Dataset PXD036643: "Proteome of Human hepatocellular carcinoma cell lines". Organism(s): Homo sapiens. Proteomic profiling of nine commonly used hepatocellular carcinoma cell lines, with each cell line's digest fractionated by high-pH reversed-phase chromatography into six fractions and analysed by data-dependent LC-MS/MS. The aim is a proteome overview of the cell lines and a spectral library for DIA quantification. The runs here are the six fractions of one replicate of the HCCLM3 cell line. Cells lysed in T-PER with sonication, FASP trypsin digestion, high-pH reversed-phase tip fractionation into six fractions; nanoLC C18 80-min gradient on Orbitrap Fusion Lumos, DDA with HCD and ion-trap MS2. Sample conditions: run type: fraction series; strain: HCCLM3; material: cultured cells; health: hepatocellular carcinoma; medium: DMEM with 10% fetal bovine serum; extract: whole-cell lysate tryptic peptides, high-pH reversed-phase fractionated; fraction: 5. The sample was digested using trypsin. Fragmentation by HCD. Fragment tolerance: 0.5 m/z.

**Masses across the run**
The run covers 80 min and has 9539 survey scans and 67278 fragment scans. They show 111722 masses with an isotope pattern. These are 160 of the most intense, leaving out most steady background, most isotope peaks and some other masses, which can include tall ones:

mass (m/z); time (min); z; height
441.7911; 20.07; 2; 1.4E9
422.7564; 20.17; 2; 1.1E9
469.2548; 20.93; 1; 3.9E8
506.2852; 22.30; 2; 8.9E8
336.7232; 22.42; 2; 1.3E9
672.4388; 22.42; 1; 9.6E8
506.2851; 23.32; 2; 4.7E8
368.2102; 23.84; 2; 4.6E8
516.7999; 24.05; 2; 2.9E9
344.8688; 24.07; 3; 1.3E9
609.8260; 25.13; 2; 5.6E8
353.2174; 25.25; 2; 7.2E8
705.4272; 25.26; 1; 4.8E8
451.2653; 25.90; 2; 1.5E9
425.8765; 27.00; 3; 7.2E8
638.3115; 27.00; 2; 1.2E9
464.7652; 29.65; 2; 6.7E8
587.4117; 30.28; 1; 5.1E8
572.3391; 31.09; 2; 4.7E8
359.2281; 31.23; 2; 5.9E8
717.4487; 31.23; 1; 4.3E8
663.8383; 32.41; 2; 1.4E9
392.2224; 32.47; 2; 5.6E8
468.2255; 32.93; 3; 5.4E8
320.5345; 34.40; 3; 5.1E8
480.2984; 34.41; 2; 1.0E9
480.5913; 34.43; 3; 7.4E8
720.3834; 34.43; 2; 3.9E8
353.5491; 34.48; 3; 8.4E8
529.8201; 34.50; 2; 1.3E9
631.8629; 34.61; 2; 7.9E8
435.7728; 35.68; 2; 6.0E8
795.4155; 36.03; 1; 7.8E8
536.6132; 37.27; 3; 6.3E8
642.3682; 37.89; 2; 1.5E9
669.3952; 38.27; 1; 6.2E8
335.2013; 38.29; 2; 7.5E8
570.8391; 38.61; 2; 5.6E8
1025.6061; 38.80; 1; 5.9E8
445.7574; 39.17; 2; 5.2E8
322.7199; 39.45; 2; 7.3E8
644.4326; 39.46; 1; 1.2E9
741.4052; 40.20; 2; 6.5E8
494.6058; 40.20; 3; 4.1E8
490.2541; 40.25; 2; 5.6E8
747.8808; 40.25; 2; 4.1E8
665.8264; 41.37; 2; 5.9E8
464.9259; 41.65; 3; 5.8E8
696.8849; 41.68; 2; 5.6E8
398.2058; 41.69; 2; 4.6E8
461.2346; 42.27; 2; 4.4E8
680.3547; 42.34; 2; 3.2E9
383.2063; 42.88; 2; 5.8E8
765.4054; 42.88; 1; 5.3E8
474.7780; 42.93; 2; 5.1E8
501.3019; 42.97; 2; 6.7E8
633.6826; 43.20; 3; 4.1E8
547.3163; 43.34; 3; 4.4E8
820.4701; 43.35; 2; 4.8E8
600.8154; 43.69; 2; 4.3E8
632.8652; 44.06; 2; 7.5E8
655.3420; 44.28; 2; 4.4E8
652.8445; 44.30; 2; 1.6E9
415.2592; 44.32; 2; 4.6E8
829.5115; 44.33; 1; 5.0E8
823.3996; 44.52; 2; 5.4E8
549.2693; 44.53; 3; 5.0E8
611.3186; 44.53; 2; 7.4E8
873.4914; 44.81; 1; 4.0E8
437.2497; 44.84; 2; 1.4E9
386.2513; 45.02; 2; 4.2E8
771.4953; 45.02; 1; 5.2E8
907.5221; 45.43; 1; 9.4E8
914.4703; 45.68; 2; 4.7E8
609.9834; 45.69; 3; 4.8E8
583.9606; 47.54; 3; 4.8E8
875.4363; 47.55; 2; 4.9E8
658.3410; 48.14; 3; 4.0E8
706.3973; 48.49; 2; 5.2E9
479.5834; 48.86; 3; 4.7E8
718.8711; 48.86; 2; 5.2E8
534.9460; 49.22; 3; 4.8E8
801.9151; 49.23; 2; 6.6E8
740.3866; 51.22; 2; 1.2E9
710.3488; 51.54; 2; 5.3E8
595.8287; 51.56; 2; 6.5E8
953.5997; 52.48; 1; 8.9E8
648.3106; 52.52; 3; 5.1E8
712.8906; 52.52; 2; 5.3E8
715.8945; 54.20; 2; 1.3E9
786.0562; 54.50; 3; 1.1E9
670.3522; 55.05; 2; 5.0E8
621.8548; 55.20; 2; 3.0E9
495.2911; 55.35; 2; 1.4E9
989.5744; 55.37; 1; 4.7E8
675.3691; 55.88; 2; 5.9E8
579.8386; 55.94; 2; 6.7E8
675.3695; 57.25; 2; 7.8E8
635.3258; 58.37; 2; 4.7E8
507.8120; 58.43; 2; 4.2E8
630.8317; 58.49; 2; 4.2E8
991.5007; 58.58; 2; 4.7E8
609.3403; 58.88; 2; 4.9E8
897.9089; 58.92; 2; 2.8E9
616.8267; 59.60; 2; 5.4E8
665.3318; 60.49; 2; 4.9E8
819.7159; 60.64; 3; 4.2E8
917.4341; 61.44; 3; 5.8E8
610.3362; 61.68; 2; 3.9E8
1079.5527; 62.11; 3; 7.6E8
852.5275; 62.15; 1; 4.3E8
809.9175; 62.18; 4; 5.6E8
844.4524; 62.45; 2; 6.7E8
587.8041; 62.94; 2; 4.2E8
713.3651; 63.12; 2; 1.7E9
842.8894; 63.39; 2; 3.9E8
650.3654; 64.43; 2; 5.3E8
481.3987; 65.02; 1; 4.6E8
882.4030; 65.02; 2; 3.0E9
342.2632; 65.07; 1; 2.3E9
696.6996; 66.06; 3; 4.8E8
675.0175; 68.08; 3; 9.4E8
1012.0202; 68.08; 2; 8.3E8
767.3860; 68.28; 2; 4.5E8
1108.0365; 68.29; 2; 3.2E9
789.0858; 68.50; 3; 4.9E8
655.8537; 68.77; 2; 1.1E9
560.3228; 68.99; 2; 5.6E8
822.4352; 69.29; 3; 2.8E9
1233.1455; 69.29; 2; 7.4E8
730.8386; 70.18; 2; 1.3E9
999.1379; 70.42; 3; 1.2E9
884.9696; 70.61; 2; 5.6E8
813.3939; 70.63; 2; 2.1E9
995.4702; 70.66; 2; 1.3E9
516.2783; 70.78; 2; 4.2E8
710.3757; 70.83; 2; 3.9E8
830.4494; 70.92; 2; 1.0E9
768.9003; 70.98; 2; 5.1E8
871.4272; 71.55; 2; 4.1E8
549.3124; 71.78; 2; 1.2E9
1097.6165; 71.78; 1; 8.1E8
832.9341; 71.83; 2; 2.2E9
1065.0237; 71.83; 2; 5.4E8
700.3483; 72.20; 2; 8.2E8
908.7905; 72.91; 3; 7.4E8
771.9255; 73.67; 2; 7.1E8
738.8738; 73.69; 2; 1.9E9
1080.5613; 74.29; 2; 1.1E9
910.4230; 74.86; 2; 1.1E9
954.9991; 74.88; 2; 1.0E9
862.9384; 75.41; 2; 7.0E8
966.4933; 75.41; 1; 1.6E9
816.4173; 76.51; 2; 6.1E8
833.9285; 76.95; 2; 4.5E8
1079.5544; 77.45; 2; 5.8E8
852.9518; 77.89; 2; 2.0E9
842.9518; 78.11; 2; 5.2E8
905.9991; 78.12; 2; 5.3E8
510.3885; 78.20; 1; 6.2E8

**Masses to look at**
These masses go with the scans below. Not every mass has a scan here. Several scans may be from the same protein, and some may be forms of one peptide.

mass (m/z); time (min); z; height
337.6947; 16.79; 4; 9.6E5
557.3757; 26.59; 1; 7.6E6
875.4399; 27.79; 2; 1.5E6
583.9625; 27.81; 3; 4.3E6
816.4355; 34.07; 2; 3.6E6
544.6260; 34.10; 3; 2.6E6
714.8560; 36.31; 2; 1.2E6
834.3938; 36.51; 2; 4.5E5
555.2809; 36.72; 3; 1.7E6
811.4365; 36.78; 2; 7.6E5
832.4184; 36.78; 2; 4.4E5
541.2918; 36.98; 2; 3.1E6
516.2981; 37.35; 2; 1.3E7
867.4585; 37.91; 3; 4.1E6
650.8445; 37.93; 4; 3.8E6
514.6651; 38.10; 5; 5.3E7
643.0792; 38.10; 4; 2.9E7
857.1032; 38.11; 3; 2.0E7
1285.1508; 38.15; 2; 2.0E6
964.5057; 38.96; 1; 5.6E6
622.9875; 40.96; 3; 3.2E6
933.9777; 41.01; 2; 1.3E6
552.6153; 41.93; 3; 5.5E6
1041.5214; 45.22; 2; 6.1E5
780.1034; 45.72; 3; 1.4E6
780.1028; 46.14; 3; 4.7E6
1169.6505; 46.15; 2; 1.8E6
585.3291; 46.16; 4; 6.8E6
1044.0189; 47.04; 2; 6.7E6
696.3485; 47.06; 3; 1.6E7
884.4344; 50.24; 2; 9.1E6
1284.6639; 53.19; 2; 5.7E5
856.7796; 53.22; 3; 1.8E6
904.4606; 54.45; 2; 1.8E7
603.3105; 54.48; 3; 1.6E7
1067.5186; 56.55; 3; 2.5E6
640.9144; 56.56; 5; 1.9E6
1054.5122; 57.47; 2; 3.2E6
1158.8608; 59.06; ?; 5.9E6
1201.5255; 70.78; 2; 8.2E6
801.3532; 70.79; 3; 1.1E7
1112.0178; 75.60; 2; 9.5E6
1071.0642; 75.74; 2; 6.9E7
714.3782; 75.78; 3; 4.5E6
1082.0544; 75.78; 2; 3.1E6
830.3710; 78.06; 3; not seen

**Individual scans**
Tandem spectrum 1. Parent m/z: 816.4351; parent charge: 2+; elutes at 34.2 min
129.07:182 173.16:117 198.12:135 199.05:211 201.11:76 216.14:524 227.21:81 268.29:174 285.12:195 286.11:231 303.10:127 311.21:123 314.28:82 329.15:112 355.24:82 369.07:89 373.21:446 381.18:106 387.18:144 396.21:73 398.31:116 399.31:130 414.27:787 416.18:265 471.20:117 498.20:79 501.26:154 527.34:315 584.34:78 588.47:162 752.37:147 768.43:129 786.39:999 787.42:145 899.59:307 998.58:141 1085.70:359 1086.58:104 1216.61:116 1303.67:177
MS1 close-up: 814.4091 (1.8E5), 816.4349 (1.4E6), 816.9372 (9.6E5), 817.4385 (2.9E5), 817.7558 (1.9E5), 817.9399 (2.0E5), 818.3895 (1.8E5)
Shortlist:
1. LSQSMSVLPTSKPEK - high, 99%
Peaks accounted for:
* 129.07 = y1-H2O
* 173.16 = a2
* 201.11 = b2
* 311.21 = b3-H2O
* 329.15 = b3
* 355.24 = y3-H2O
* 373.21 = y3
* 398.31 = b4-H2O
* 399.31 = b4-NH3
* 416.18 = b4
* 501.26 = y4
* 588.47 = y5
* 768.43 = y7-H2O
* 786.39 = y7
* 787.42 = y7 M+1
* 899.59 = y8
* 998.58 = y9
* 1085.70 = y10
* 1086.58 = y10 M+1
* 1216.61 = y11
* 1303.67 = y12

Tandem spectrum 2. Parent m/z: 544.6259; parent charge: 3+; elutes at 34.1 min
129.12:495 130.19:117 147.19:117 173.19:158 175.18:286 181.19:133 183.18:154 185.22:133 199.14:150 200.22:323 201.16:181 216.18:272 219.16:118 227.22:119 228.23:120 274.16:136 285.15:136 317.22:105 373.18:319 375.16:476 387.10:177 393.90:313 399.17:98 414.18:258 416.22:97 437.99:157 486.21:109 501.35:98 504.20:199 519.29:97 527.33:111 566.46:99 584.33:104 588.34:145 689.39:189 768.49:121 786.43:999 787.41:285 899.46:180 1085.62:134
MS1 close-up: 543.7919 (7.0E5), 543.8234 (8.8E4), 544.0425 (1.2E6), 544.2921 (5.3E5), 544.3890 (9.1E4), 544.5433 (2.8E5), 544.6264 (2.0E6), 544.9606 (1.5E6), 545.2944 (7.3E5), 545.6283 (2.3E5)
Same neutral mass as scan 1, at another charge and at about the same time. Recurring here: that scan's b4, y3, y4, y5, y7, y8 and y10.
Shortlist:
1. LSQSMSVLPTSKPEK - high, 99%
Peaks accounted for:
* 129.12 = y1-H2O
* 147.19 = y1
* 173.19 = a2
* 183.18 = b2-H2O
* 274.16 = b5++
* 373.18 = y3
* 393.90 = y7++
* 399.17 = b4-NH3
* 416.22 = b4
* 501.35 = y4
* 519.29 = a5
* 566.46 = b11++
* 588.34 = y5
* 689.39 = y6
* 786.43 = y7
* 787.41 = y7 M+1
* 899.46 = y8
* 1085.62 = y10

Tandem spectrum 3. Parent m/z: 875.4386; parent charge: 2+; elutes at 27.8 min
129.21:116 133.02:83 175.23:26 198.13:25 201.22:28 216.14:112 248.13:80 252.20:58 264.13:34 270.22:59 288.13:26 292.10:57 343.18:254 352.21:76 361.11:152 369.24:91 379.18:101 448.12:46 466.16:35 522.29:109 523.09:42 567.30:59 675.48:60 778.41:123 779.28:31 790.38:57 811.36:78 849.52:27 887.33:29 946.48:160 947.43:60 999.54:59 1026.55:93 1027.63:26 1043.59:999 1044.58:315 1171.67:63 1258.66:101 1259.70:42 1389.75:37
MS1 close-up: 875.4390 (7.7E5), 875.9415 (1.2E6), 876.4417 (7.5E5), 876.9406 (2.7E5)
Shortlist:
1. ISC[Carbamidomethyl]MSKPPAPNPTPPR - high, 99%
Peaks accounted for:
* 175.23 = y1
* 201.22 = b2
* 343.18 = b3-H2O
* 352.21 = y3-NH3
* 361.11 = b3
* 369.24 = y3
* 522.29 = y10++
* 567.30 = y5
* 778.41 = y7
* 779.28 = y7 M+1
* 849.52 = y8
* 946.48 = y9
* 947.43 = y9 M+1
* 1026.55 = y10-NH3
* 1027.63 = y10-NH3 M+1
* 1043.59 = y10
* 1044.58 = y10 M+1
* 1171.67 = y11
* 1258.66 = y12
* 1259.70 = y12 M+1
* 1389.75 = y13

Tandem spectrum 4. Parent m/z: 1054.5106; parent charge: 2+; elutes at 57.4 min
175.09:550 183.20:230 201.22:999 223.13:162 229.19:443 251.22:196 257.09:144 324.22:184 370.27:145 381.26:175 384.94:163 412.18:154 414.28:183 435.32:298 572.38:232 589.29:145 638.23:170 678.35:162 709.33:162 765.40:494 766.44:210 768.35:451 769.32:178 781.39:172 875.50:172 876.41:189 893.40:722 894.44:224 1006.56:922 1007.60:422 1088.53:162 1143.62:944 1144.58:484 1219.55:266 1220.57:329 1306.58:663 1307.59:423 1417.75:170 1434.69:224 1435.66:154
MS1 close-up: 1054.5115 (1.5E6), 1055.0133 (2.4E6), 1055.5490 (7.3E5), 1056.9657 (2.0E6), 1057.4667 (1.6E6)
Shortlist:
1. EVLGSGMQYHLQSNEFLR - high, 99%
Peaks accounted for:
* 175.09 = y1
* 201.22 = a2
* 229.19 = b2
* 324.22 = b3-H2O
* 381.26 = b4-H2O
* 435.32 = y3
* 572.38 = y9++
* 678.35 = y5
* 765.40 = y6
* 766.44 = y6 M+1
* 875.50 = y7-H2O
* 876.41 = y7-NH3
* 893.40 = y7
* 894.44 = y7 M+1
* 1006.56 = y8
* 1007.60 = y8 M+1
* 1143.62 = y9
* 1144.58 = y9 M+1
* 1306.58 = y10
* 1307.59 = y10 M+1
* 1417.75 = y11-NH3
* 1434.69 = y11
* 1435.66 = y11 M+1

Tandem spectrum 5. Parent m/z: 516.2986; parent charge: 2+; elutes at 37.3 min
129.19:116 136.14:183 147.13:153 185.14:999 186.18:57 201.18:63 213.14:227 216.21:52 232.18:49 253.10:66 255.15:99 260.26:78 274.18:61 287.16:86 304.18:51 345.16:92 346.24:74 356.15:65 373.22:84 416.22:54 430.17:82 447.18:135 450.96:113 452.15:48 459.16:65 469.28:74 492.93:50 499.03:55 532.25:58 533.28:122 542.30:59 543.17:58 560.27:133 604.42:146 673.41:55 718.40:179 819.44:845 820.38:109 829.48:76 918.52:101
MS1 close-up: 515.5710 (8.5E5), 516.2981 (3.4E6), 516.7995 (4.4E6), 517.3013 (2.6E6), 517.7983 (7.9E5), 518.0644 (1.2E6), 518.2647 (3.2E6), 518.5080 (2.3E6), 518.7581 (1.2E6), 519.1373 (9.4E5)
Shortlist:
1. LVTNAC[Carbamidomethyl]LIK - high, 99%
Peaks accounted for:
* 129.19 = y1-H2O
* 147.13 = y1
* 185.14 = a2
* 213.14 = b2
* 260.26 = y2
* 373.22 = y3
* 450.96 = y8-H2O++
* 533.28 = y4
* 604.42 = y5
* 718.40 = y6
* 819.44 = y7
* 820.38 = y7 M+1
* 918.52 = y8

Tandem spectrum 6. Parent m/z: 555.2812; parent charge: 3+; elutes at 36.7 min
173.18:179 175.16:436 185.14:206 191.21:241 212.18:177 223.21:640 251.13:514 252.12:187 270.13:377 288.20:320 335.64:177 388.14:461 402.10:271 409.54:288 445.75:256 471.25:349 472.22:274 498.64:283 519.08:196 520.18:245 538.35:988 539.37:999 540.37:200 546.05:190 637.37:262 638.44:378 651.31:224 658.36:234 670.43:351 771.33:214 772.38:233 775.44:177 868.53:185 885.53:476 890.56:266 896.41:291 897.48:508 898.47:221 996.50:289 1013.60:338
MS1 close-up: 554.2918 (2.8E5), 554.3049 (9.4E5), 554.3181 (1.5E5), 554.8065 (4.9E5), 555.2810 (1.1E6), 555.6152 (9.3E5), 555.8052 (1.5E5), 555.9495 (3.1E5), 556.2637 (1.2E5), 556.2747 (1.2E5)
Shortlist:
1. HLGTEIQNTMHNIR - high, 99%
Peaks accounted for:
* 175.16 = y1
* 223.21 = a2
* 251.13 = b2
* 288.20 = y2
* 538.35 = b5
* 539.37 = y4
* 540.37 = y4 M+1
* 651.31 = b6
* 670.43 = y5
* 771.33 = y6
* 868.53 = y7-NH3
* 885.53 = y7
* 996.50 = y8-NH3
* 1013.60 = y8

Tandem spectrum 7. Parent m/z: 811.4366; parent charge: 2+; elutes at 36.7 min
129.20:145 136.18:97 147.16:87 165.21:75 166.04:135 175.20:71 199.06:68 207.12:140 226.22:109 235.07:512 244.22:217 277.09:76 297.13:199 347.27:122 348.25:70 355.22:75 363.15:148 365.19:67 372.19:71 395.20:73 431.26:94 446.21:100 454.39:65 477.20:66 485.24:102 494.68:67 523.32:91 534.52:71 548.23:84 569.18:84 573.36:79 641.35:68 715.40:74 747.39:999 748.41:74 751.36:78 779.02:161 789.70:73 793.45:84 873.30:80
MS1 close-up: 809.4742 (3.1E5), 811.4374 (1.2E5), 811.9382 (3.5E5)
Shortlist:
1. PHQTPAQLYTLQPK - high, 99%
Peaks accounted for:
* 129.20 = y1-H2O
* 136.18 = imm(Y)
* 147.16 = y1
* 207.12 = a2
* 226.22 = y2-H2O
* 235.07 = b2
* 244.22 = y2
* 355.22 = y3-NH3
* 363.15 = b3
* 372.19 = y3
* 446.21 = b4-H2O
* 485.24 = y4
* 569.18 = y5-NH3 or b10++
* 873.30 = b8

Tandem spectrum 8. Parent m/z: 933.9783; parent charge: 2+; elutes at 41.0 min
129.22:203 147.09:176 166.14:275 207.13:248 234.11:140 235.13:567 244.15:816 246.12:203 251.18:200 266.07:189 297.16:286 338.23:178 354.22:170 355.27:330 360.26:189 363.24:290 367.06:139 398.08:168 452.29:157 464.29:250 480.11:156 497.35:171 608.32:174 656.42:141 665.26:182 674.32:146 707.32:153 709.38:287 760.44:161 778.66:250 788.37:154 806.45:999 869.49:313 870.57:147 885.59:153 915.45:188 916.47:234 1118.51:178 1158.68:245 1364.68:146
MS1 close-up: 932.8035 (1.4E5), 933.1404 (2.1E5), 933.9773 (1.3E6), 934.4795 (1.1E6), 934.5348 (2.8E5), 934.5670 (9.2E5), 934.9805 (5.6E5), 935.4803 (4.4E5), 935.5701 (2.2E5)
Compared with scan 7, the neutral mass is about 245.08 Da heavier. Shared peaks include scan 7's y1 and y2. Shifted by that mass: scan 7's b2 to 480.11 (b4 here), b3 to 608.32 (b5 here), b8 to 1118.51 (b10 here).
Shortlist:
1. MNPHQTPAQLYTLQPK - high, 99%
Peaks accounted for:
* 129.22 = y1-H2O
* 147.09 = y1
* 244.15 = y2
* 246.12 = b2
* 354.22 = y3-H2O
* 355.27 = y3-NH3
* 452.29 = a4
* 480.11 = b4
* 608.32 = b5
* 709.38 = b6
* 788.37 = b7-H2O
* 806.45 = b7
* 1118.51 = b10
* 1158.68 = y10
* 1364.68 = b12-H2O

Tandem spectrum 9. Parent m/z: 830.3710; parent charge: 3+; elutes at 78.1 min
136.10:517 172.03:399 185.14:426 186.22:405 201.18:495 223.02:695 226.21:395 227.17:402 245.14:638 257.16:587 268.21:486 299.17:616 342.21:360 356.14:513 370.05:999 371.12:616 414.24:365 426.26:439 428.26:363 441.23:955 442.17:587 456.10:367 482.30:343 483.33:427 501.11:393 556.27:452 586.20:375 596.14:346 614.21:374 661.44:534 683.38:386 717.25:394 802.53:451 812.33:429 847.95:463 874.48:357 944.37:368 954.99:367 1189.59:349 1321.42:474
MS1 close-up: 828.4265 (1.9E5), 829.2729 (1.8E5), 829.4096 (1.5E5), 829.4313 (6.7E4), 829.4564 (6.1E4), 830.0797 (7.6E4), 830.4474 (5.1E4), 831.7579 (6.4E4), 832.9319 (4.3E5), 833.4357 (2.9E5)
Shortlist:
1. AGGIETIANEYSDRC[Carbamidomethyl]TPAC[Carbamidomethyl]ISFG - low, 60%
Peaks accounted for:
* 136.10 = imm(Y)
* 223.02 = y2
* 299.17 = b4
* 428.26 = b5
* 661.44 = b13++
* 1321.42 = b13

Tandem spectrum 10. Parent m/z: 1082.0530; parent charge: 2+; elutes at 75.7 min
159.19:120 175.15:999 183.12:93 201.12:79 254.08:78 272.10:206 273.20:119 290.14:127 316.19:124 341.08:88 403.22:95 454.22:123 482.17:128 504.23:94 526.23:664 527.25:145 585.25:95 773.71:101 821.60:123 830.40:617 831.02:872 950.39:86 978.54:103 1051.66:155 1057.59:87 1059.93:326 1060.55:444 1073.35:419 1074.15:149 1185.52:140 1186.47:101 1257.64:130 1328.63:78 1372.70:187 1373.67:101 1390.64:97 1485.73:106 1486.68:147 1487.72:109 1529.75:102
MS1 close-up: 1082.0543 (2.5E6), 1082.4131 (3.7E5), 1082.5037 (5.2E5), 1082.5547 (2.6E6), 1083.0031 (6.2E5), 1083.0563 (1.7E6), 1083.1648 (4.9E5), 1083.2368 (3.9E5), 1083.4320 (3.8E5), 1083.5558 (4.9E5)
Shortlist:
1. TSTVDLPIENQLLWQIDR, carrying a sodium ion in place of a proton (+21.982 Da) at an undetermined site - low, 40%
Peaks accounted for:
* 159.19 = imm(W)
* 175.15 = y1
* 272.10 = b3-H2O or y2-H2O
* 290.14 = b3 or y2
* 403.22 = y3
* 526.23 = b5
* 527.25 = b5 M+1
* 830.40 = y6
* 978.54 = b9
* 1073.35 = precursor-H2O++
* 1185.52 = y9
* 1186.47 = y9 M+1

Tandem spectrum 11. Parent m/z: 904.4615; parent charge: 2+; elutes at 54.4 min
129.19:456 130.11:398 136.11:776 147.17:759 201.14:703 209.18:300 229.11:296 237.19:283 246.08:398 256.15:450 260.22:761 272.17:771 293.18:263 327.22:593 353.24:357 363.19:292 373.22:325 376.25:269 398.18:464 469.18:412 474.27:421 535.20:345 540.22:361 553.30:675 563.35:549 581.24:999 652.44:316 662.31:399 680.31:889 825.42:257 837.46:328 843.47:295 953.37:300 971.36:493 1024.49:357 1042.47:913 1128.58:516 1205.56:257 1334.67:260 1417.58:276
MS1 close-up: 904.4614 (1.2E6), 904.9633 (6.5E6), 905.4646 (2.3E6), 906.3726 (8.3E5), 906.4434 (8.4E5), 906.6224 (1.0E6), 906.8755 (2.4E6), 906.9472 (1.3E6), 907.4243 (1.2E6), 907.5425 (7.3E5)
Shortlist:
1. EVSQHVYQAYETILK - high, 99%
Peaks accounted for:
* 136.11 = imm(Y)
* 147.17 = y1
* 201.14 = a2
* 229.11 = b2
* 260.22 = y2
* 373.22 = y3
* 474.27 = y4
* 553.30 = a5
* 581.24 = b5
* 662.31 = b6-H2O
* 680.31 = b6
* 825.42 = b7-H2O
* 837.46 = y7
* 843.47 = b7
* 971.36 = b8
* 1024.49 = b9-H2O
* 1042.47 = b9
* 1128.58 = y9
* 1205.56 = b10
* 1334.67 = b11
* 1417.58 = b12-H2O

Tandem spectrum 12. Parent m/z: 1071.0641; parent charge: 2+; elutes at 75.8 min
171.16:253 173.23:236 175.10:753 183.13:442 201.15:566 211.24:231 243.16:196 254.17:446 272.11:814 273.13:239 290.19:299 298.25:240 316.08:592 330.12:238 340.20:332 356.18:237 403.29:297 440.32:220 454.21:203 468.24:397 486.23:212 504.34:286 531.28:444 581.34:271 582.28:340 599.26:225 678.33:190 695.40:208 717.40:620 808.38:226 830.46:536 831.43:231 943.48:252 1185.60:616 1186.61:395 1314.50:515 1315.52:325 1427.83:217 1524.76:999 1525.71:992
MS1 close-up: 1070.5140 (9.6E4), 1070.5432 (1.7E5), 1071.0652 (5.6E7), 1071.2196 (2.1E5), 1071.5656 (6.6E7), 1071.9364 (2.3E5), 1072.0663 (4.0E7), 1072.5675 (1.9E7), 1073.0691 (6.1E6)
Shortlist:
1. TSTVDLPIENQLLWQIDR - high, 99%
Peaks accounted for:
* 171.16 = b2-H2O
* 175.10 = y1
* 272.11 = b3-H2O
* 290.19 = y2 or b3
* 403.29 = y3
* 486.23 = b5-H2O
* 504.34 = b5
* 531.28 = y4
* 599.26 = b6-H2O
* 717.40 = y5
* 830.46 = y6
* 831.43 = y6 M+1
* 943.48 = y7
* 1185.60 = y9
* 1186.61 = y9 M+1
* 1314.50 = y10
* 1315.52 = y10 M+1
* 1427.83 = y11
* 1524.76 = y12
* 1525.71 = y12 M+1

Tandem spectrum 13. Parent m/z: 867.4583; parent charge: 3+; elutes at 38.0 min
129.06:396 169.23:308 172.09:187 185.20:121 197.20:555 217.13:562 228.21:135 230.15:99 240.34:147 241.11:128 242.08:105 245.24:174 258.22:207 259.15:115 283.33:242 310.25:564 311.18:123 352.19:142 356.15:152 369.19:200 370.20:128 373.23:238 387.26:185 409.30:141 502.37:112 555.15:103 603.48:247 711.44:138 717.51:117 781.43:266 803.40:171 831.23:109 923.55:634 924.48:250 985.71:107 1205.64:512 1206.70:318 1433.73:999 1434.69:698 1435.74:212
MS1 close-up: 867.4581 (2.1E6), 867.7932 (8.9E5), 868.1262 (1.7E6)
Shortlist:
1. MLQEEPVIVKPMPGKPNTQNPPR - high, 99%
Peaks accounted for:
* 185.20 = y3++
* 217.13 = a2
* 245.24 = b2
* 352.19 = y3-NH3
* 356.15 = b3-NH3
* 369.19 = y3
* 373.23 = b3
* 502.37 = b4
* 555.15 = y10++
* 603.48 = y11++
* 717.51 = y13++
* 781.43 = y14++
* 831.23 = y15++
* 923.55 = y8
* 924.48 = y8 M+1
* 985.71 = y18++
* 1205.64 = y11
* 1206.70 = y11 M+1
* 1433.73 = y13
* 1434.69 = y13 M+1

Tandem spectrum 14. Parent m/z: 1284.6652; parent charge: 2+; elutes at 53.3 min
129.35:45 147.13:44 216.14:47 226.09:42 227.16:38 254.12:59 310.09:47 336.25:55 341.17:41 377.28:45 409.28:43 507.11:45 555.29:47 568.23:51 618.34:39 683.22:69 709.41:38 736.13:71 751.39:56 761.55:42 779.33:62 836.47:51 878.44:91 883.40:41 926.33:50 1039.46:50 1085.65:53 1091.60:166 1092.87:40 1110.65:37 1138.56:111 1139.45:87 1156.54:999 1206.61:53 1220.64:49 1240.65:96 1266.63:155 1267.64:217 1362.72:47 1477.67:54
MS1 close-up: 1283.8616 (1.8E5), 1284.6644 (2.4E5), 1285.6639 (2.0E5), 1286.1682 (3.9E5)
Shortlist:
1. LLAAEGSHVTANVVDPGVVNTDVYK - fairly high, 90%
Peaks accounted for:
* 147.13 = y1
* 227.16 = b2
* 310.09 = y2
* 341.17 = a4
* 409.28 = y3
* 555.29 = b6
* 751.39 = a8
* 779.33 = b8
* 878.44 = b9
* 1091.60 = y10
* 1206.61 = y11
* 1362.72 = b14
* 1477.67 = b15

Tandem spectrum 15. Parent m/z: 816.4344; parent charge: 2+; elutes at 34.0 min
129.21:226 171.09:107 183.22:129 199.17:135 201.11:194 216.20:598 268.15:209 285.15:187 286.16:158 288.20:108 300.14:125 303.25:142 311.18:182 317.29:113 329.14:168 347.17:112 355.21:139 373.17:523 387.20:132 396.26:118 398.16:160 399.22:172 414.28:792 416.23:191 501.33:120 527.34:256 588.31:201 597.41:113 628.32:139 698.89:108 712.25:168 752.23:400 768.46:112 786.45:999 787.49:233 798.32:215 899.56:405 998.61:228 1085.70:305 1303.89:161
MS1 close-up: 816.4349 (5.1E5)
Same precursor as scan 1 and at about the same time. Recurring here: scan 1's y3, y4, y5, y7, y8, y9, y10 and y12.
Shortlist:
1. LSQSMSVLPTSKPEK - high, 99%
Peaks accounted for:
* 129.21 = y1-H2O
* 183.22 = b2-H2O
* 201.11 = b2
* 311.18 = b3-H2O
* 329.14 = b3
* 355.21 = y3-H2O
* 373.17 = y3
* 398.16 = b4-H2O
* 399.22 = b4-NH3
* 416.23 = b4
* 501.33 = y4
* 588.31 = y5
* 768.46 = y7-H2O
* 786.45 = y7
* 787.49 = y7 M+1
* 899.56 = y8
* 998.61 = y9
* 1085.70 = y10
* 1303.89 = y12

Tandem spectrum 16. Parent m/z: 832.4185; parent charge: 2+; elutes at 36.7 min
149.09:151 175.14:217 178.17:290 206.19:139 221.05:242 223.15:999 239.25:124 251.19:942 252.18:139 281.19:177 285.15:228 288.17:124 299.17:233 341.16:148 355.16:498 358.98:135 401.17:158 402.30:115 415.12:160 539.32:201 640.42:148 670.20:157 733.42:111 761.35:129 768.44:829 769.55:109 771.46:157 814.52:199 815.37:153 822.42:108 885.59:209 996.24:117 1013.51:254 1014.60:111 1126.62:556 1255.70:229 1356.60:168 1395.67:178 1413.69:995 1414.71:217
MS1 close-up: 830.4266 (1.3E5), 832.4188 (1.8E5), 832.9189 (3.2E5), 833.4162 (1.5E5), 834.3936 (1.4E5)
Same neutral mass as scan 6, at another charge and at about the same time. Recurring here: that scan's b2, y1, y2, y4, y6, y7 and y8.
Shortlist:
1. HLGTEIQNTMHNIR - high, 99%
Peaks accounted for:
* 175.14 = y1
* 223.15 = a2
* 251.19 = b2
* 288.17 = y2
* 402.30 = y3
* 539.32 = y4
* 761.35 = b7-H2O
* 771.46 = y6
* 885.59 = y7
* 1013.51 = y8
* 1014.60 = y8 M+1
* 1126.62 = y9
* 1255.70 = y10
* 1356.60 = y11
* 1395.67 = y12-H2O
* 1413.69 = y12
* 1414.71 = y12 M+1

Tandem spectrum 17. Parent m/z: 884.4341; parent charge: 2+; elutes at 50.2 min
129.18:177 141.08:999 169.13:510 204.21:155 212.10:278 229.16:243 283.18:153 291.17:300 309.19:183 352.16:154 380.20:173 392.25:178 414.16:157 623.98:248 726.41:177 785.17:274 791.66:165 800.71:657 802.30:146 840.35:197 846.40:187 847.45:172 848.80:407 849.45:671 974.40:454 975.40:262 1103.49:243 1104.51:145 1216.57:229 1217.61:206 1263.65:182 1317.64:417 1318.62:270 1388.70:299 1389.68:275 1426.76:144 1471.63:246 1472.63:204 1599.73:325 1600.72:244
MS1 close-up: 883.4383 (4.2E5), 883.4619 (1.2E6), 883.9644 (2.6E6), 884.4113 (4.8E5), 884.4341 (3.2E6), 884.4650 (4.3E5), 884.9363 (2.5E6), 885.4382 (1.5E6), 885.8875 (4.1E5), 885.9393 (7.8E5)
Shortlist:
1. APPNATLEHFYLTSGK and a sodium ion in place of a proton (+21.982 Da), position not fixed by the fragments - fairly high, 90%
Peaks accounted for:
* 129.18 = y1-H2O
* 141.08 = a2
* 169.13 = b2
* 204.21 = y2
* 291.17 = y3
* 352.16 = a4
* 380.20 = b4
* 392.25 = y4
* 800.71 = y14++
* 848.80 = y15++
* 1103.49 = y9
* 1104.51 = y9 M+1
* 1216.57 = y10
* 1217.61 = y10 M+1
* 1263.65 = b11
* 1317.64 = y11
* 1318.62 = y11 M+1
* 1388.70 = y12
* 1389.68 = y12 M+1
* 1599.73 = y14
* 1600.72 = y14 M+1

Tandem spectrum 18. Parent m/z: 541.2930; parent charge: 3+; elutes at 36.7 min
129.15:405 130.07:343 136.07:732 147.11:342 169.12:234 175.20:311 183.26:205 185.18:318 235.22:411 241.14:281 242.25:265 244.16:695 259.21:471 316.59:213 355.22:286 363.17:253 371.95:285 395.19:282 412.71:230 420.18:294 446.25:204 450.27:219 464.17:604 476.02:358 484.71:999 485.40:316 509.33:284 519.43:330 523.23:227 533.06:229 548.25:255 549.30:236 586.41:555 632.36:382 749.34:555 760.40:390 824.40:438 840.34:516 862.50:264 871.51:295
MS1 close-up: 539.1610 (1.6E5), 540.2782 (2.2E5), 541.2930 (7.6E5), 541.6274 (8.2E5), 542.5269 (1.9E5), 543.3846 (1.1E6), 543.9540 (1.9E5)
Same neutral mass as scan 7, in a different charge state and at about the same time. Recurring here: that scan's b2, b3, y1, y2 and y4.
Shortlist:
1. PHQTPAQLYTLQPK - high, 99%
Peaks accounted for:
* 129.15 = y1-H2O
* 136.07 = imm(Y)
* 147.11 = y1
* 235.22 = b2
* 244.16 = y2
* 316.59 = b6++
* 355.22 = y3-NH3
* 363.17 = b3
* 371.95 = b7-H2O++ or y3
* 446.25 = b4-H2O
* 464.17 = b4
* 485.40 = y4
* 509.33 = y13+++
* 586.41 = y5
* 632.36 = b6
* 749.34 = y6
* 760.40 = b7
* 862.50 = y7

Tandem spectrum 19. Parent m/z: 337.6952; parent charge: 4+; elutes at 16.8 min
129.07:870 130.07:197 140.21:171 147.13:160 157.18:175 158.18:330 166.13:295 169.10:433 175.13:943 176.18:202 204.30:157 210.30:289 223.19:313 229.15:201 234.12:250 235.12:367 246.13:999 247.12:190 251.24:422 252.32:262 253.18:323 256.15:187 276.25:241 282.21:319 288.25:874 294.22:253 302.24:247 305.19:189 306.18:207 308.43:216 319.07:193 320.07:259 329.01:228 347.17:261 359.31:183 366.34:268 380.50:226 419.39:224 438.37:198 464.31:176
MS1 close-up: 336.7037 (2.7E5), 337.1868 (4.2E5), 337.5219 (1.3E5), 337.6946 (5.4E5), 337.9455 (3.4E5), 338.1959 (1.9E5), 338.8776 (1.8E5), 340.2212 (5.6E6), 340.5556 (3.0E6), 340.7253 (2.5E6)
Shortlist:
1. GVHLRPVNQTAR - medium, 80%
Peaks accounted for:
* 129.07 = a2
* 157.18 = b2 or y1-H2O
* 175.13 = y1
* 204.30 = b4++
* 246.13 = y2
* 282.21 = b5++
* 294.22 = b3
* 347.17 = y3
* 380.50 = b7++

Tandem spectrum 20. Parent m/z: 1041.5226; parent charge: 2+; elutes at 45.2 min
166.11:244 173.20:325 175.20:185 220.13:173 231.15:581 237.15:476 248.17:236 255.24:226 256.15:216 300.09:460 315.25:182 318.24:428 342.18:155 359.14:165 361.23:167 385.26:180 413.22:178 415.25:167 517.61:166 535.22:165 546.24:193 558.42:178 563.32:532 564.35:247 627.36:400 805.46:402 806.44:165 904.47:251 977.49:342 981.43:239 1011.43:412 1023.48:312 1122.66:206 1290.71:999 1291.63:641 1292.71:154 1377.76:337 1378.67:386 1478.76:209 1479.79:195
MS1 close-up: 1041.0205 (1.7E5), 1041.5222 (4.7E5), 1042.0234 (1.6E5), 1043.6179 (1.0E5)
Shortlist:
1. TESITATSPASMVGGKPGSFR with an M+1 precursor - high, 99%
Peaks accounted for:
* 175.20 = y1
* 231.15 = b2
* 300.09 = b3-H2O
* 318.24 = b3
* 413.22 = b4-H2O
* 546.24 = y5-NH3
* 563.32 = y5
* 564.35 = y5 M+1
* 805.46 = y8
* 806.44 = y8 M+1
* 904.47 = y9
* 1122.66 = y11
* 1290.71 = y13
* 1291.63 = y13 M+1
* 1377.76 = y14
* 1478.76 = y15
* 1479.79 = y15 M+1

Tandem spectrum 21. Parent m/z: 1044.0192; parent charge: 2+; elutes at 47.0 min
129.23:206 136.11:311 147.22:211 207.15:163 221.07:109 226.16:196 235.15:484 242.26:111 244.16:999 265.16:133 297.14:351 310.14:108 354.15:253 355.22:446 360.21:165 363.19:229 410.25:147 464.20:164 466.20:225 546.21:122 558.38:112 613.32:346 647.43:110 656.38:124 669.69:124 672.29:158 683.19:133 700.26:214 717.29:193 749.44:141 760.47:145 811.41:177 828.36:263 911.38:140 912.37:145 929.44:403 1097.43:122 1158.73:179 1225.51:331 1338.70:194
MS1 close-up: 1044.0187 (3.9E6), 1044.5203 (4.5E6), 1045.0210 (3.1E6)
Against scan 8, the neutral mass is about 220.08 Da heavier. Shared peaks include scan 8's y1, y2 and y10. Shifted by that mass: scan 8's b2 to 466.20 (b4 here), b4 to 700.26 (b6 here), b5 to 828.36 (b7 here), b6 to 929.44 (b8 here), b10 to 1338.70 (b12 here).
Shortlist:
1. YGMNPHQTPAQLYTLQPK - high, 99%
Peaks accounted for:
* 147.22 = y1
* 221.07 = b2
* 226.16 = y2-H2O
* 244.16 = y2
* 354.15 = y3-H2O
* 355.22 = y3-NH3
* 466.20 = b4
* 546.21 = b5-NH3
* 613.32 = b11++
* 672.29 = a6
* 683.19 = b6-NH3
* 700.26 = b6
* 749.44 = y6
* 811.41 = b7-NH3 or y14++
* 828.36 = b7
* 911.38 = b8-H2O
* 912.37 = b8-NH3
* 929.44 = b8
* 1097.43 = b10
* 1158.73 = y10
* 1225.51 = b11
* 1338.70 = b12

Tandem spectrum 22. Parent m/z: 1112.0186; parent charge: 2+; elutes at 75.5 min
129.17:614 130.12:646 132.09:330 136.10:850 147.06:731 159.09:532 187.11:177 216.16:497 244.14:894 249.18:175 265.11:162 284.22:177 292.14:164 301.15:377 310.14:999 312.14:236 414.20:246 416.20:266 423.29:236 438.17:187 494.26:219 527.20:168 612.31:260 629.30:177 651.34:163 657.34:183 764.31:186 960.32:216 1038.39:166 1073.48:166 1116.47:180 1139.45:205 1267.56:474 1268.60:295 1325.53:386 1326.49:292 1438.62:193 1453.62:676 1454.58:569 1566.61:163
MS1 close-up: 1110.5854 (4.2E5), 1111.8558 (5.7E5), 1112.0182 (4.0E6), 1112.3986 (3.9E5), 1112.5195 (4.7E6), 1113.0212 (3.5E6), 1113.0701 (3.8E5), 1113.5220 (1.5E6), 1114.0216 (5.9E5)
Shortlist:
1. GWGDQLIWTQTYEEALYK and a sodium ion in place of a proton (+21.982 Da), position not fixed by the fragments - fairly high, 90%
Peaks accounted for:
* 129.17 = y1-H2O
* 136.10 = imm(Y)
* 147.06 = y1
* 159.09 = imm(W)
* 216.16 = a2
* 244.14 = b2
* 292.14 = y2-H2O
* 301.15 = b3
* 310.14 = y2
* 416.20 = b4
* 423.29 = y3
* 494.26 = y4
* 527.20 = b5-NH3
* 629.30 = a6
* 657.34 = b6
* 1038.39 = y8
* 1267.56 = y10
* 1453.62 = y11
* 1454.58 = y11 M+1
* 1566.61 = y12

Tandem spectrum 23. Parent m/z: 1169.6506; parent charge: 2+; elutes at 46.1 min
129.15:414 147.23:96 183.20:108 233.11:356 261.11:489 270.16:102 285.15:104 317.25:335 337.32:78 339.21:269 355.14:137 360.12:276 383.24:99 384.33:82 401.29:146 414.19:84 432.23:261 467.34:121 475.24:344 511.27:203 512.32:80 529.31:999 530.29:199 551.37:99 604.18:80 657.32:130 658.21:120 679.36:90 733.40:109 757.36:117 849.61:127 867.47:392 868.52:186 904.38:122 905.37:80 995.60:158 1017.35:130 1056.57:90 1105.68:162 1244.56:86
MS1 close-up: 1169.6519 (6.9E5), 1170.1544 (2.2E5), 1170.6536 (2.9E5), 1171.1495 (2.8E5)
Shortlist:
1. KVPYVDEEGNLVKPLKPN[Deamidated]GIK - high, 98%
Peaks accounted for:
* 129.15 = y1-H2O
* 147.23 = y1
* 317.25 = y3
* 414.19 = y4-H2O
* 432.23 = y4
* 511.27 = y5-H2O
* 529.31 = y5
* 530.29 = y5 M+1
* 657.32 = y6
* 867.47 = y8
* 868.52 = y8 M+1
* 995.60 = y9
* 1017.35 = b9
* 1056.57 = y19++
* 1105.68 = y20++
* 1244.56 = b11

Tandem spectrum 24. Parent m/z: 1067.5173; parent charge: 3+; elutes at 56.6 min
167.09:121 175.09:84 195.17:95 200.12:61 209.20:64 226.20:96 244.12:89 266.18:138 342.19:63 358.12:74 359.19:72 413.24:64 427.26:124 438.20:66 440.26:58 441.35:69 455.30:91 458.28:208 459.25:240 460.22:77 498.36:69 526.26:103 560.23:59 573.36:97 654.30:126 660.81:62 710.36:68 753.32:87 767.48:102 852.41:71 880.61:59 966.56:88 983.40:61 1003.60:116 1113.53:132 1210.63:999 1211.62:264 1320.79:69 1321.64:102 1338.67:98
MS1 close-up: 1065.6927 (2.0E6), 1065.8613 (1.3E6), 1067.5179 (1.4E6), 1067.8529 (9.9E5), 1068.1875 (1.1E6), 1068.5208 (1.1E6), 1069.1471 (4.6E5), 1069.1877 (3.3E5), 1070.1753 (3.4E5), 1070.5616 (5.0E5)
Shortlist:
1. LFGHAQLIQSDDDIGDHQPFANAHDVLAR - high, 99%
Peaks accounted for:
* 175.09 = y1
* 244.12 = b2-NH3
* 342.19 = y3-NH3
* 427.26 = a4
* 438.20 = b4-NH3
* 440.26 = y4-H2O
* 455.30 = b4
* 458.28 = y4
* 498.36 = a5
* 526.26 = b5
* 573.36 = y5
* 654.30 = b6
* 710.36 = y6
* 767.48 = b7
* 852.41 = a8
* 880.61 = b8
* 966.56 = y9
* 1113.53 = y10
* 1210.63 = y11 or b11
* 1320.79 = y12-H2O
* 1321.64 = y12-NH3
* 1338.67 = y12

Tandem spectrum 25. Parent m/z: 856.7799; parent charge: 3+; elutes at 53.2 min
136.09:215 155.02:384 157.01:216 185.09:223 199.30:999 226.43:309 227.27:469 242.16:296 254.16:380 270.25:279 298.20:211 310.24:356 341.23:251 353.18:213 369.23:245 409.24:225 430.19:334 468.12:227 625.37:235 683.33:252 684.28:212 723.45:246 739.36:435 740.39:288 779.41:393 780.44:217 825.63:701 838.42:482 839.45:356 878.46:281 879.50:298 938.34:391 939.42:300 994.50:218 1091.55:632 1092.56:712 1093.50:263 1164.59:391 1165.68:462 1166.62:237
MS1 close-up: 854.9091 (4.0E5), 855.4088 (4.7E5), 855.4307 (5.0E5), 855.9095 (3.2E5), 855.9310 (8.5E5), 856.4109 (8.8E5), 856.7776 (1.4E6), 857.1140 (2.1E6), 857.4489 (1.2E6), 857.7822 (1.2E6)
Same neutral mass as scan 14, at another charge and at about the same time. Recurring here: that scan's b2, b8, b9, y2, y3 and y10.
Shortlist:
1. LLAAEGSHVTANVVDPGVVNTDVYK - high, 99%
Peaks accounted for:
* 136.09 = imm(Y)
* 185.09 = b4++
* 199.30 = a2
* 227.27 = b2
* 270.25 = a3
* 298.20 = b3
* 310.24 = y2
* 341.23 = a4
* 369.23 = b4
* 409.24 = y3
* 625.37 = y5
* 739.36 = y6
* 779.41 = b8
* 780.44 = b8 M+1
* 838.42 = y7
* 878.46 = b9
* 994.50 = y9
* 1091.55 = y10
* 1164.59 = b12

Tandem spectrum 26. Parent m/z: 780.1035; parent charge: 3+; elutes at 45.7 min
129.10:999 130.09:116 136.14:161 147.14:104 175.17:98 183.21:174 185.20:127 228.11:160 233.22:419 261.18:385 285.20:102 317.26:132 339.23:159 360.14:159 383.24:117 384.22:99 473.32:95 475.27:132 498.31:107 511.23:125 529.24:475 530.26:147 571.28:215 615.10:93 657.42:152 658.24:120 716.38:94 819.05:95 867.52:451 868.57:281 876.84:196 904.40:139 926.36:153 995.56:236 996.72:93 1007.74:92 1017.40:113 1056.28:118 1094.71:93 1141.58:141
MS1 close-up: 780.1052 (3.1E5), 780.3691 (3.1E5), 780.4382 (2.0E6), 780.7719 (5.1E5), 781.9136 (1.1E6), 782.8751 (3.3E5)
Same neutral mass as scan 23, at another charge and at about the same time. The peaks in common include that scan's b9, y1, y3, y5, y6, y8, y9 and y19++.
Shortlist:
1. KVPYVDEEGNLVKPLKPN[Deamidated]GIK - fairly high, 95%
Peaks accounted for:
* 129.10 = y1-H2O
* 136.14 = imm(Y)
* 147.14 = y1
* 228.11 = b2
* 317.26 = y3
* 498.31 = y9++
* 511.23 = y5-H2O
* 529.24 = y5
* 530.26 = y5 M+1
* 657.42 = y6
* 819.05 = y15++
* 867.52 = y8
* 868.57 = y8 M+1
* 876.84 = y16++
* 926.36 = y17++
* 995.56 = y9
* 996.72 = y9 M+1
* 1007.74 = y18++
* 1017.40 = b9
* 1056.28 = y19++
* 1094.71 = y10

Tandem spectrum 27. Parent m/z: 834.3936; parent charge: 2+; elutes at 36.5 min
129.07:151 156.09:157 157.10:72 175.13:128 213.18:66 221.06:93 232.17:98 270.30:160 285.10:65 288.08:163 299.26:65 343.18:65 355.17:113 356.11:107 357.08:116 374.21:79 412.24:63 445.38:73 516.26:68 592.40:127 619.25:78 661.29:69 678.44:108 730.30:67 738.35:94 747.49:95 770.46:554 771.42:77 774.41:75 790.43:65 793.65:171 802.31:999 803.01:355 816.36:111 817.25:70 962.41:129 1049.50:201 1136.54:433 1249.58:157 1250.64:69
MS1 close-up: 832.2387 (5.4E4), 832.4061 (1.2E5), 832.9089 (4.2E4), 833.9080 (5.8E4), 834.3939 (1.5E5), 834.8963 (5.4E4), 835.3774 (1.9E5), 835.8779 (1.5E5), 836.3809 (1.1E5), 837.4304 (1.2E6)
Shortlist:
1. ISSMLSSGASC[Carbamidomethyl]AAAAQR - high, 99%
Peaks accounted for:
* 175.13 = y1
* 285.10 = y2-H2O
* 288.08 = b3
* 374.21 = y3
* 445.38 = y4
* 516.26 = y5
* 619.25 = b6
* 678.44 = a7
* 730.30 = y7-NH3
* 747.49 = y7
* 816.36 = b9-H2O or y8-H2O
* 962.41 = y10
* 1049.50 = y11
* 1136.54 = y12
* 1249.58 = y13
* 1250.64 = y13 M+1

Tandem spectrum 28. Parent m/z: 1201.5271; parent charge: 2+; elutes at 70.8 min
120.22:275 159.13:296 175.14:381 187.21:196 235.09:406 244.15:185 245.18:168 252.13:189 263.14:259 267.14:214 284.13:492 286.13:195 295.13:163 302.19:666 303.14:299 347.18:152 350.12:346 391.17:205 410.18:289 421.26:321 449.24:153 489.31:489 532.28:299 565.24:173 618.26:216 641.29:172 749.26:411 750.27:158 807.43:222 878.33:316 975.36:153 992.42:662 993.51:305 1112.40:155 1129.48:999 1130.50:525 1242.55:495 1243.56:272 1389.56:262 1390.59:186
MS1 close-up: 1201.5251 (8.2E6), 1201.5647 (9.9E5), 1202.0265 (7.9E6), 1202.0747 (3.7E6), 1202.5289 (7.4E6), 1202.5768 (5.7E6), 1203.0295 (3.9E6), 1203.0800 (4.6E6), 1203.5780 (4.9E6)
Shortlist:
1. VSDFFDQSSFLHNEMEWQR - high, 99%
Peaks accounted for:
* 120.22 = imm(F)
* 175.14 = y1
* 187.21 = b2
* 284.13 = b3-H2O
* 286.13 = y2-NH3
* 302.19 = b3
* 303.14 = y2
* 421.26 = a4
* 449.24 = b4
* 489.31 = y3
* 618.26 = y4
* 749.26 = y5
* 750.27 = y5 M+1
* 878.33 = y6
* 975.36 = y7-NH3
* 992.42 = y7
* 993.51 = y7 M+1
* 1112.40 = y8-NH3
* 1129.48 = y8
* 1130.50 = y8 M+1
* 1242.55 = y9
* 1243.56 = y9 M+1
* 1389.56 = y10
* 1390.59 = y10 M+1

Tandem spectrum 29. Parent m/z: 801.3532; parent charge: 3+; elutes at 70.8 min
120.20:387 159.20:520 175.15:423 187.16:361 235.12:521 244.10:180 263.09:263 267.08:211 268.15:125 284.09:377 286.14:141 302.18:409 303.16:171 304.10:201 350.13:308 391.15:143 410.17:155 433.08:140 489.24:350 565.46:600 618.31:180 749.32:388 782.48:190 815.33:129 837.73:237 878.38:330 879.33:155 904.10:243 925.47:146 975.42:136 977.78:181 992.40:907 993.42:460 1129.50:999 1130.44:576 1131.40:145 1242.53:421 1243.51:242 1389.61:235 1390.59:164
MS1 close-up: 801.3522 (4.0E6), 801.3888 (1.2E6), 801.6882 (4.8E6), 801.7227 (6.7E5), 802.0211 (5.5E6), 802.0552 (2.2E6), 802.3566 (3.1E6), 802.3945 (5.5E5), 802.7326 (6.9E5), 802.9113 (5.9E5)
Same neutral mass as scan 28, in a different charge state and at about the same time. The peaks in common include scan 28's y3, y4, y5, y6, y7, y8, y9 and y10.
Shortlist:
1. VSDFFDQSSFLHNEMEWQR - high, 99%
Peaks accounted for:
* 120.20 = imm(F)
* 175.15 = y1
* 187.16 = b2
* 284.09 = b3-H2O
* 286.14 = y2-NH3
* 302.18 = b3
* 303.16 = y2
* 489.24 = y3
* 565.46 = y8++
* 618.31 = y4
* 749.32 = y5
* 782.48 = y12++
* 878.38 = y6
* 879.33 = y6 M+1
* 904.10 = y14++
* 975.42 = y7-NH3
* 977.78 = y15++
* 992.40 = y7
* 993.42 = y7 M+1
* 1129.50 = y8
* 1130.44 = y8 M+1
* 1242.53 = y9
* 1243.51 = y9 M+1
* 1389.61 = y10
* 1390.59 = y10 M+1

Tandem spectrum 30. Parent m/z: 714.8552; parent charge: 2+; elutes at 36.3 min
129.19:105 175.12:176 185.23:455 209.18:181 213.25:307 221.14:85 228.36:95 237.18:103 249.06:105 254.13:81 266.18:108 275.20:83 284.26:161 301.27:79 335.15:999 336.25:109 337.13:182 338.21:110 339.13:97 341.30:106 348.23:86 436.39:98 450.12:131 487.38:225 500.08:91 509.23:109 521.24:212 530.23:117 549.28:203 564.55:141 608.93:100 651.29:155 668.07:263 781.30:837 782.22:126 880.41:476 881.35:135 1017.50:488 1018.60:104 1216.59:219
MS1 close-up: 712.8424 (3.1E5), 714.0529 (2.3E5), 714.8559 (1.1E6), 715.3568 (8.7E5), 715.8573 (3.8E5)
Shortlist:
1. VIAQHVLSMDC[Carbamidomethyl]R - high, 99%
Peaks accounted for:
* 175.12 = y1
* 185.23 = a2
* 213.25 = b2
* 266.18 = b3-H2O
* 284.26 = b3
* 335.15 = y2
* 450.12 = y3
* 509.23 = y8++
* 521.24 = a5
* 549.28 = b5
* 608.93 = y10++
* 651.29 = y5-NH3
* 781.30 = y6
* 782.22 = y6 M+1
* 880.41 = y7
* 881.35 = y7 M+1
* 1017.50 = y8
* 1018.60 = y8 M+1
* 1216.59 = y10

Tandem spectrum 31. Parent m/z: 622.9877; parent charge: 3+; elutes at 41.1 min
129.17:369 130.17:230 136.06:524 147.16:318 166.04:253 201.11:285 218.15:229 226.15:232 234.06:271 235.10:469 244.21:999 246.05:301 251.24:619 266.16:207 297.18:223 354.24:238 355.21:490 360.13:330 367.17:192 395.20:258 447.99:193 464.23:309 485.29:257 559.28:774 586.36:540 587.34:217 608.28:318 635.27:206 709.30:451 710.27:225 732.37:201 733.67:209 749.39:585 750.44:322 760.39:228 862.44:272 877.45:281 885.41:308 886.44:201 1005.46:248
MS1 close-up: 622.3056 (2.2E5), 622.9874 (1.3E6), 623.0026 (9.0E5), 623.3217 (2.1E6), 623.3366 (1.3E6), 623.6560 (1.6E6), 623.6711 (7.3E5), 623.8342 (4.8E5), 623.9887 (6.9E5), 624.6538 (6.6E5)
Same neutral mass as scan 8, at another charge and at about the same time. The peaks in common include scan 8's b2, b5, b6, y1 and y2.
Shortlist:
1. MNPHQTPAQLYTLQPK - high, 99%
Peaks accounted for:
* 129.17 = y1-H2O
* 136.06 = imm(Y)
* 147.16 = y1
* 218.15 = a2
* 226.15 = y2-H2O
* 244.21 = y2
* 246.05 = b2
* 354.24 = y3-H2O
* 355.21 = b6++ or y3-NH3
* 485.29 = y4
* 586.36 = y5
* 587.34 = y5 M+1
* 608.28 = b5
* 709.30 = b6
* 710.27 = b6 M+1
* 732.37 = y6-NH3
* 749.39 = y6
* 750.44 = y6 M+1
* 862.44 = y7
* 877.45 = b8
* 1005.46 = b9

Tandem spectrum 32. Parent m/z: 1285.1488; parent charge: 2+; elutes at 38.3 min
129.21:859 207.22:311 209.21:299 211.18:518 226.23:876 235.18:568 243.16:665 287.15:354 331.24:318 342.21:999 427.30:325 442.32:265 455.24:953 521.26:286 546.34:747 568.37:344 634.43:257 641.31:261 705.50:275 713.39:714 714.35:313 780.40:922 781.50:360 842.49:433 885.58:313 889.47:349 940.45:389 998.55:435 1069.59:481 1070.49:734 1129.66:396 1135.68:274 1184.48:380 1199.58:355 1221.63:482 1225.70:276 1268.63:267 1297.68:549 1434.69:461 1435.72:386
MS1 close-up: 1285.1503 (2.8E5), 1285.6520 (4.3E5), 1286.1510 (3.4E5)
Shortlist:
1. TSNKPLMIIHHLDEC[Carbamidomethyl]PHSQALK - high, 99%
Peaks accounted for:
* 331.24 = y3
* 442.32 = y4-NH3
* 546.34 = y5
* 641.31 = b6
* 780.40 = y7
* 781.50 = y7 M+1
* 885.58 = b8
* 940.45 = y8
* 998.55 = b9
* 1069.59 = y9
* 1135.68 = b10
* 1184.48 = y10
* 1225.70 = y21-H2O++
* 1297.68 = y11
* 1434.69 = y12
* 1435.72 = y12 M+1

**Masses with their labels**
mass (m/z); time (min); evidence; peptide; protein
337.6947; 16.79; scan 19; GVHLRPVNQTAR (uncertain); SHTN1, if the peptide is right
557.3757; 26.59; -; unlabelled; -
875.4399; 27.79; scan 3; ISC[Carbamidomethyl]MSKPPAPNPTPPR; MAP2K3
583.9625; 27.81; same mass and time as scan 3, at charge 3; ISC[Carbamidomethyl]MSKPPAPNPTPPR; MAP2K3
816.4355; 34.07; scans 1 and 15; LSQSMSVLPTSKPEK; RAB11FIP1
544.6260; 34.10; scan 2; LSQSMSVLPTSKPEK; RAB11FIP1
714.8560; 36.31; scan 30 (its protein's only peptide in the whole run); VIAQHVLSMDC[Carbamidomethyl]R; BCAR3 (rests on one peptide)
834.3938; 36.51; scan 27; ISSMLSSGASC[Carbamidomethyl]AAAAQR; ITPR3
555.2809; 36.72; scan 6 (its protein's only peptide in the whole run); HLGTEIQNTMHNIR; TBC1D2 (rests on one peptide)
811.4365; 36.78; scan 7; PHQTPAQLYTLQPK; ATIC
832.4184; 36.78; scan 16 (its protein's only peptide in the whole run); HLGTEIQNTMHNIR; TBC1D2 (rests on one peptide)
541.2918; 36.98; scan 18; PHQTPAQLYTLQPK; ATIC
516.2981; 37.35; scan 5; LVTNAC[Carbamidomethyl]LIK; PRMT1
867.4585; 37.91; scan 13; MLQEEPVIVKPMPGKPNTQNPPR; MIA3
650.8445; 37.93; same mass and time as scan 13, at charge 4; MLQEEPVIVKPMPGKPNTQNPPR; MIA3
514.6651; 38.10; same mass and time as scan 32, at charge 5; TSNKPLMIIHHLDEC[Carbamidomethyl]PHSQALK; AGR2
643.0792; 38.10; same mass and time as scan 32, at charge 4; TSNKPLMIIHHLDEC[Carbamidomethyl]PHSQALK; AGR2
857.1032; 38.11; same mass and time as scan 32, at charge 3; TSNKPLMIIHHLDEC[Carbamidomethyl]PHSQALK; AGR2
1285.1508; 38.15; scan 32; TSNKPLMIIHHLDEC[Carbamidomethyl]PHSQALK; AGR2
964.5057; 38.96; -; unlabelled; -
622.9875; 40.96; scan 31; MNPHQTPAQLYTLQPK; ATIC
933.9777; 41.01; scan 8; MNPHQTPAQLYTLQPK; ATIC
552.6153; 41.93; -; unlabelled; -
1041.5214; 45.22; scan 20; TESITATSPASMVGGKPGSFR with an M+1 precursor; IRS1
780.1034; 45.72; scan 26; KVPYVDEEGNLVKPLKPN[Deamidated]GIK; UAP1L1
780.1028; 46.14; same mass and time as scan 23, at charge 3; KVPYVDEEGNLVKPLKPN[Deamidated]GIK; UAP1L1
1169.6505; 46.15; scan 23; KVPYVDEEGNLVKPLKPN[Deamidated]GIK; UAP1L1
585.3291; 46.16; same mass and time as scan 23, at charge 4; KVPYVDEEGNLVKPLKPN[Deamidated]GIK; UAP1L1
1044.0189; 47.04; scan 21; YGMNPHQTPAQLYTLQPK; ATIC
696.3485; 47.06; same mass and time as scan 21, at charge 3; YGMNPHQTPAQLYTLQPK; ATIC
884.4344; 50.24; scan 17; APPNATLEHFYLTSGK and a sodium ion in place of a proton (+21.982 Da), position not fixed by the fragments; CERS2
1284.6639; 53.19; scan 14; LLAAEGSHVTANVVDPGVVNTDVYK; DHRSX
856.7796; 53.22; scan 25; LLAAEGSHVTANVVDPGVVNTDVYK; DHRSX
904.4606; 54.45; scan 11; EVSQHVYQAYETILK; AP1B1
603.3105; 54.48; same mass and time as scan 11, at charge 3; EVSQHVYQAYETILK; AP1B1
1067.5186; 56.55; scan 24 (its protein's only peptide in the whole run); LFGHAQLIQSDDDIGDHQPFANAHDVLAR; TMEM9B (rests on one peptide)
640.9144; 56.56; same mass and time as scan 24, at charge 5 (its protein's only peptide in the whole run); LFGHAQLIQSDDDIGDHQPFANAHDVLAR; TMEM9B (rests on one peptide)
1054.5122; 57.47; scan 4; EVLGSGMQYHLQSNEFLR; IFRD1
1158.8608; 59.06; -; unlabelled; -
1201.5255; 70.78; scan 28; VSDFFDQSSFLHNEMEWQR; ITPR3
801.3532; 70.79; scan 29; VSDFFDQSSFLHNEMEWQR; ITPR3
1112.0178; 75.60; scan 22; GWGDQLIWTQTYEEALYK with a sodium ion in place of a proton (+21.982 Da); the site is not settled; AGR2
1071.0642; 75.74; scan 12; TSTVDLPIENQLLWQIDR; HSPA4
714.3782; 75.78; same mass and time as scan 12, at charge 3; TSTVDLPIENQLLWQIDR; HSPA4
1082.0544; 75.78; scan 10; TSTVDLPIENQLLWQIDR with a sodium ion in place of a proton (+21.982 Da) (unlocalised) (only a guess); HSPA4, if the peptide is right
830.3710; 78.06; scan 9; AGGIETIANEYSDRC[Carbamidomethyl]TPAC[Carbamidomethyl]ISFG (uncertain); HSPA4, if the peptide is right

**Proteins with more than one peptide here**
- Scans 7, 8, 18, 21 and 31: 3 peptides of Bifunctional purine biosynthesis protein ATIC (ATIC, P31939). These scans cover residues 208-225 of its 592 residues.
- Scans 22 and 32: 2 peptides of Anterior gradient protein 2 homolog (AGR2, O95994). These scans cover residues 47-64 and 67-88 of its 175 residues.
- Scans 27, 28 and 29: 2 peptides of Inositol 1,4,5-trisphosphate-gated calcium channel ITPR3 (ITPR3, Q14573). These scans cover residues 1548-1564 and 2168-2186 of its 2671 residues.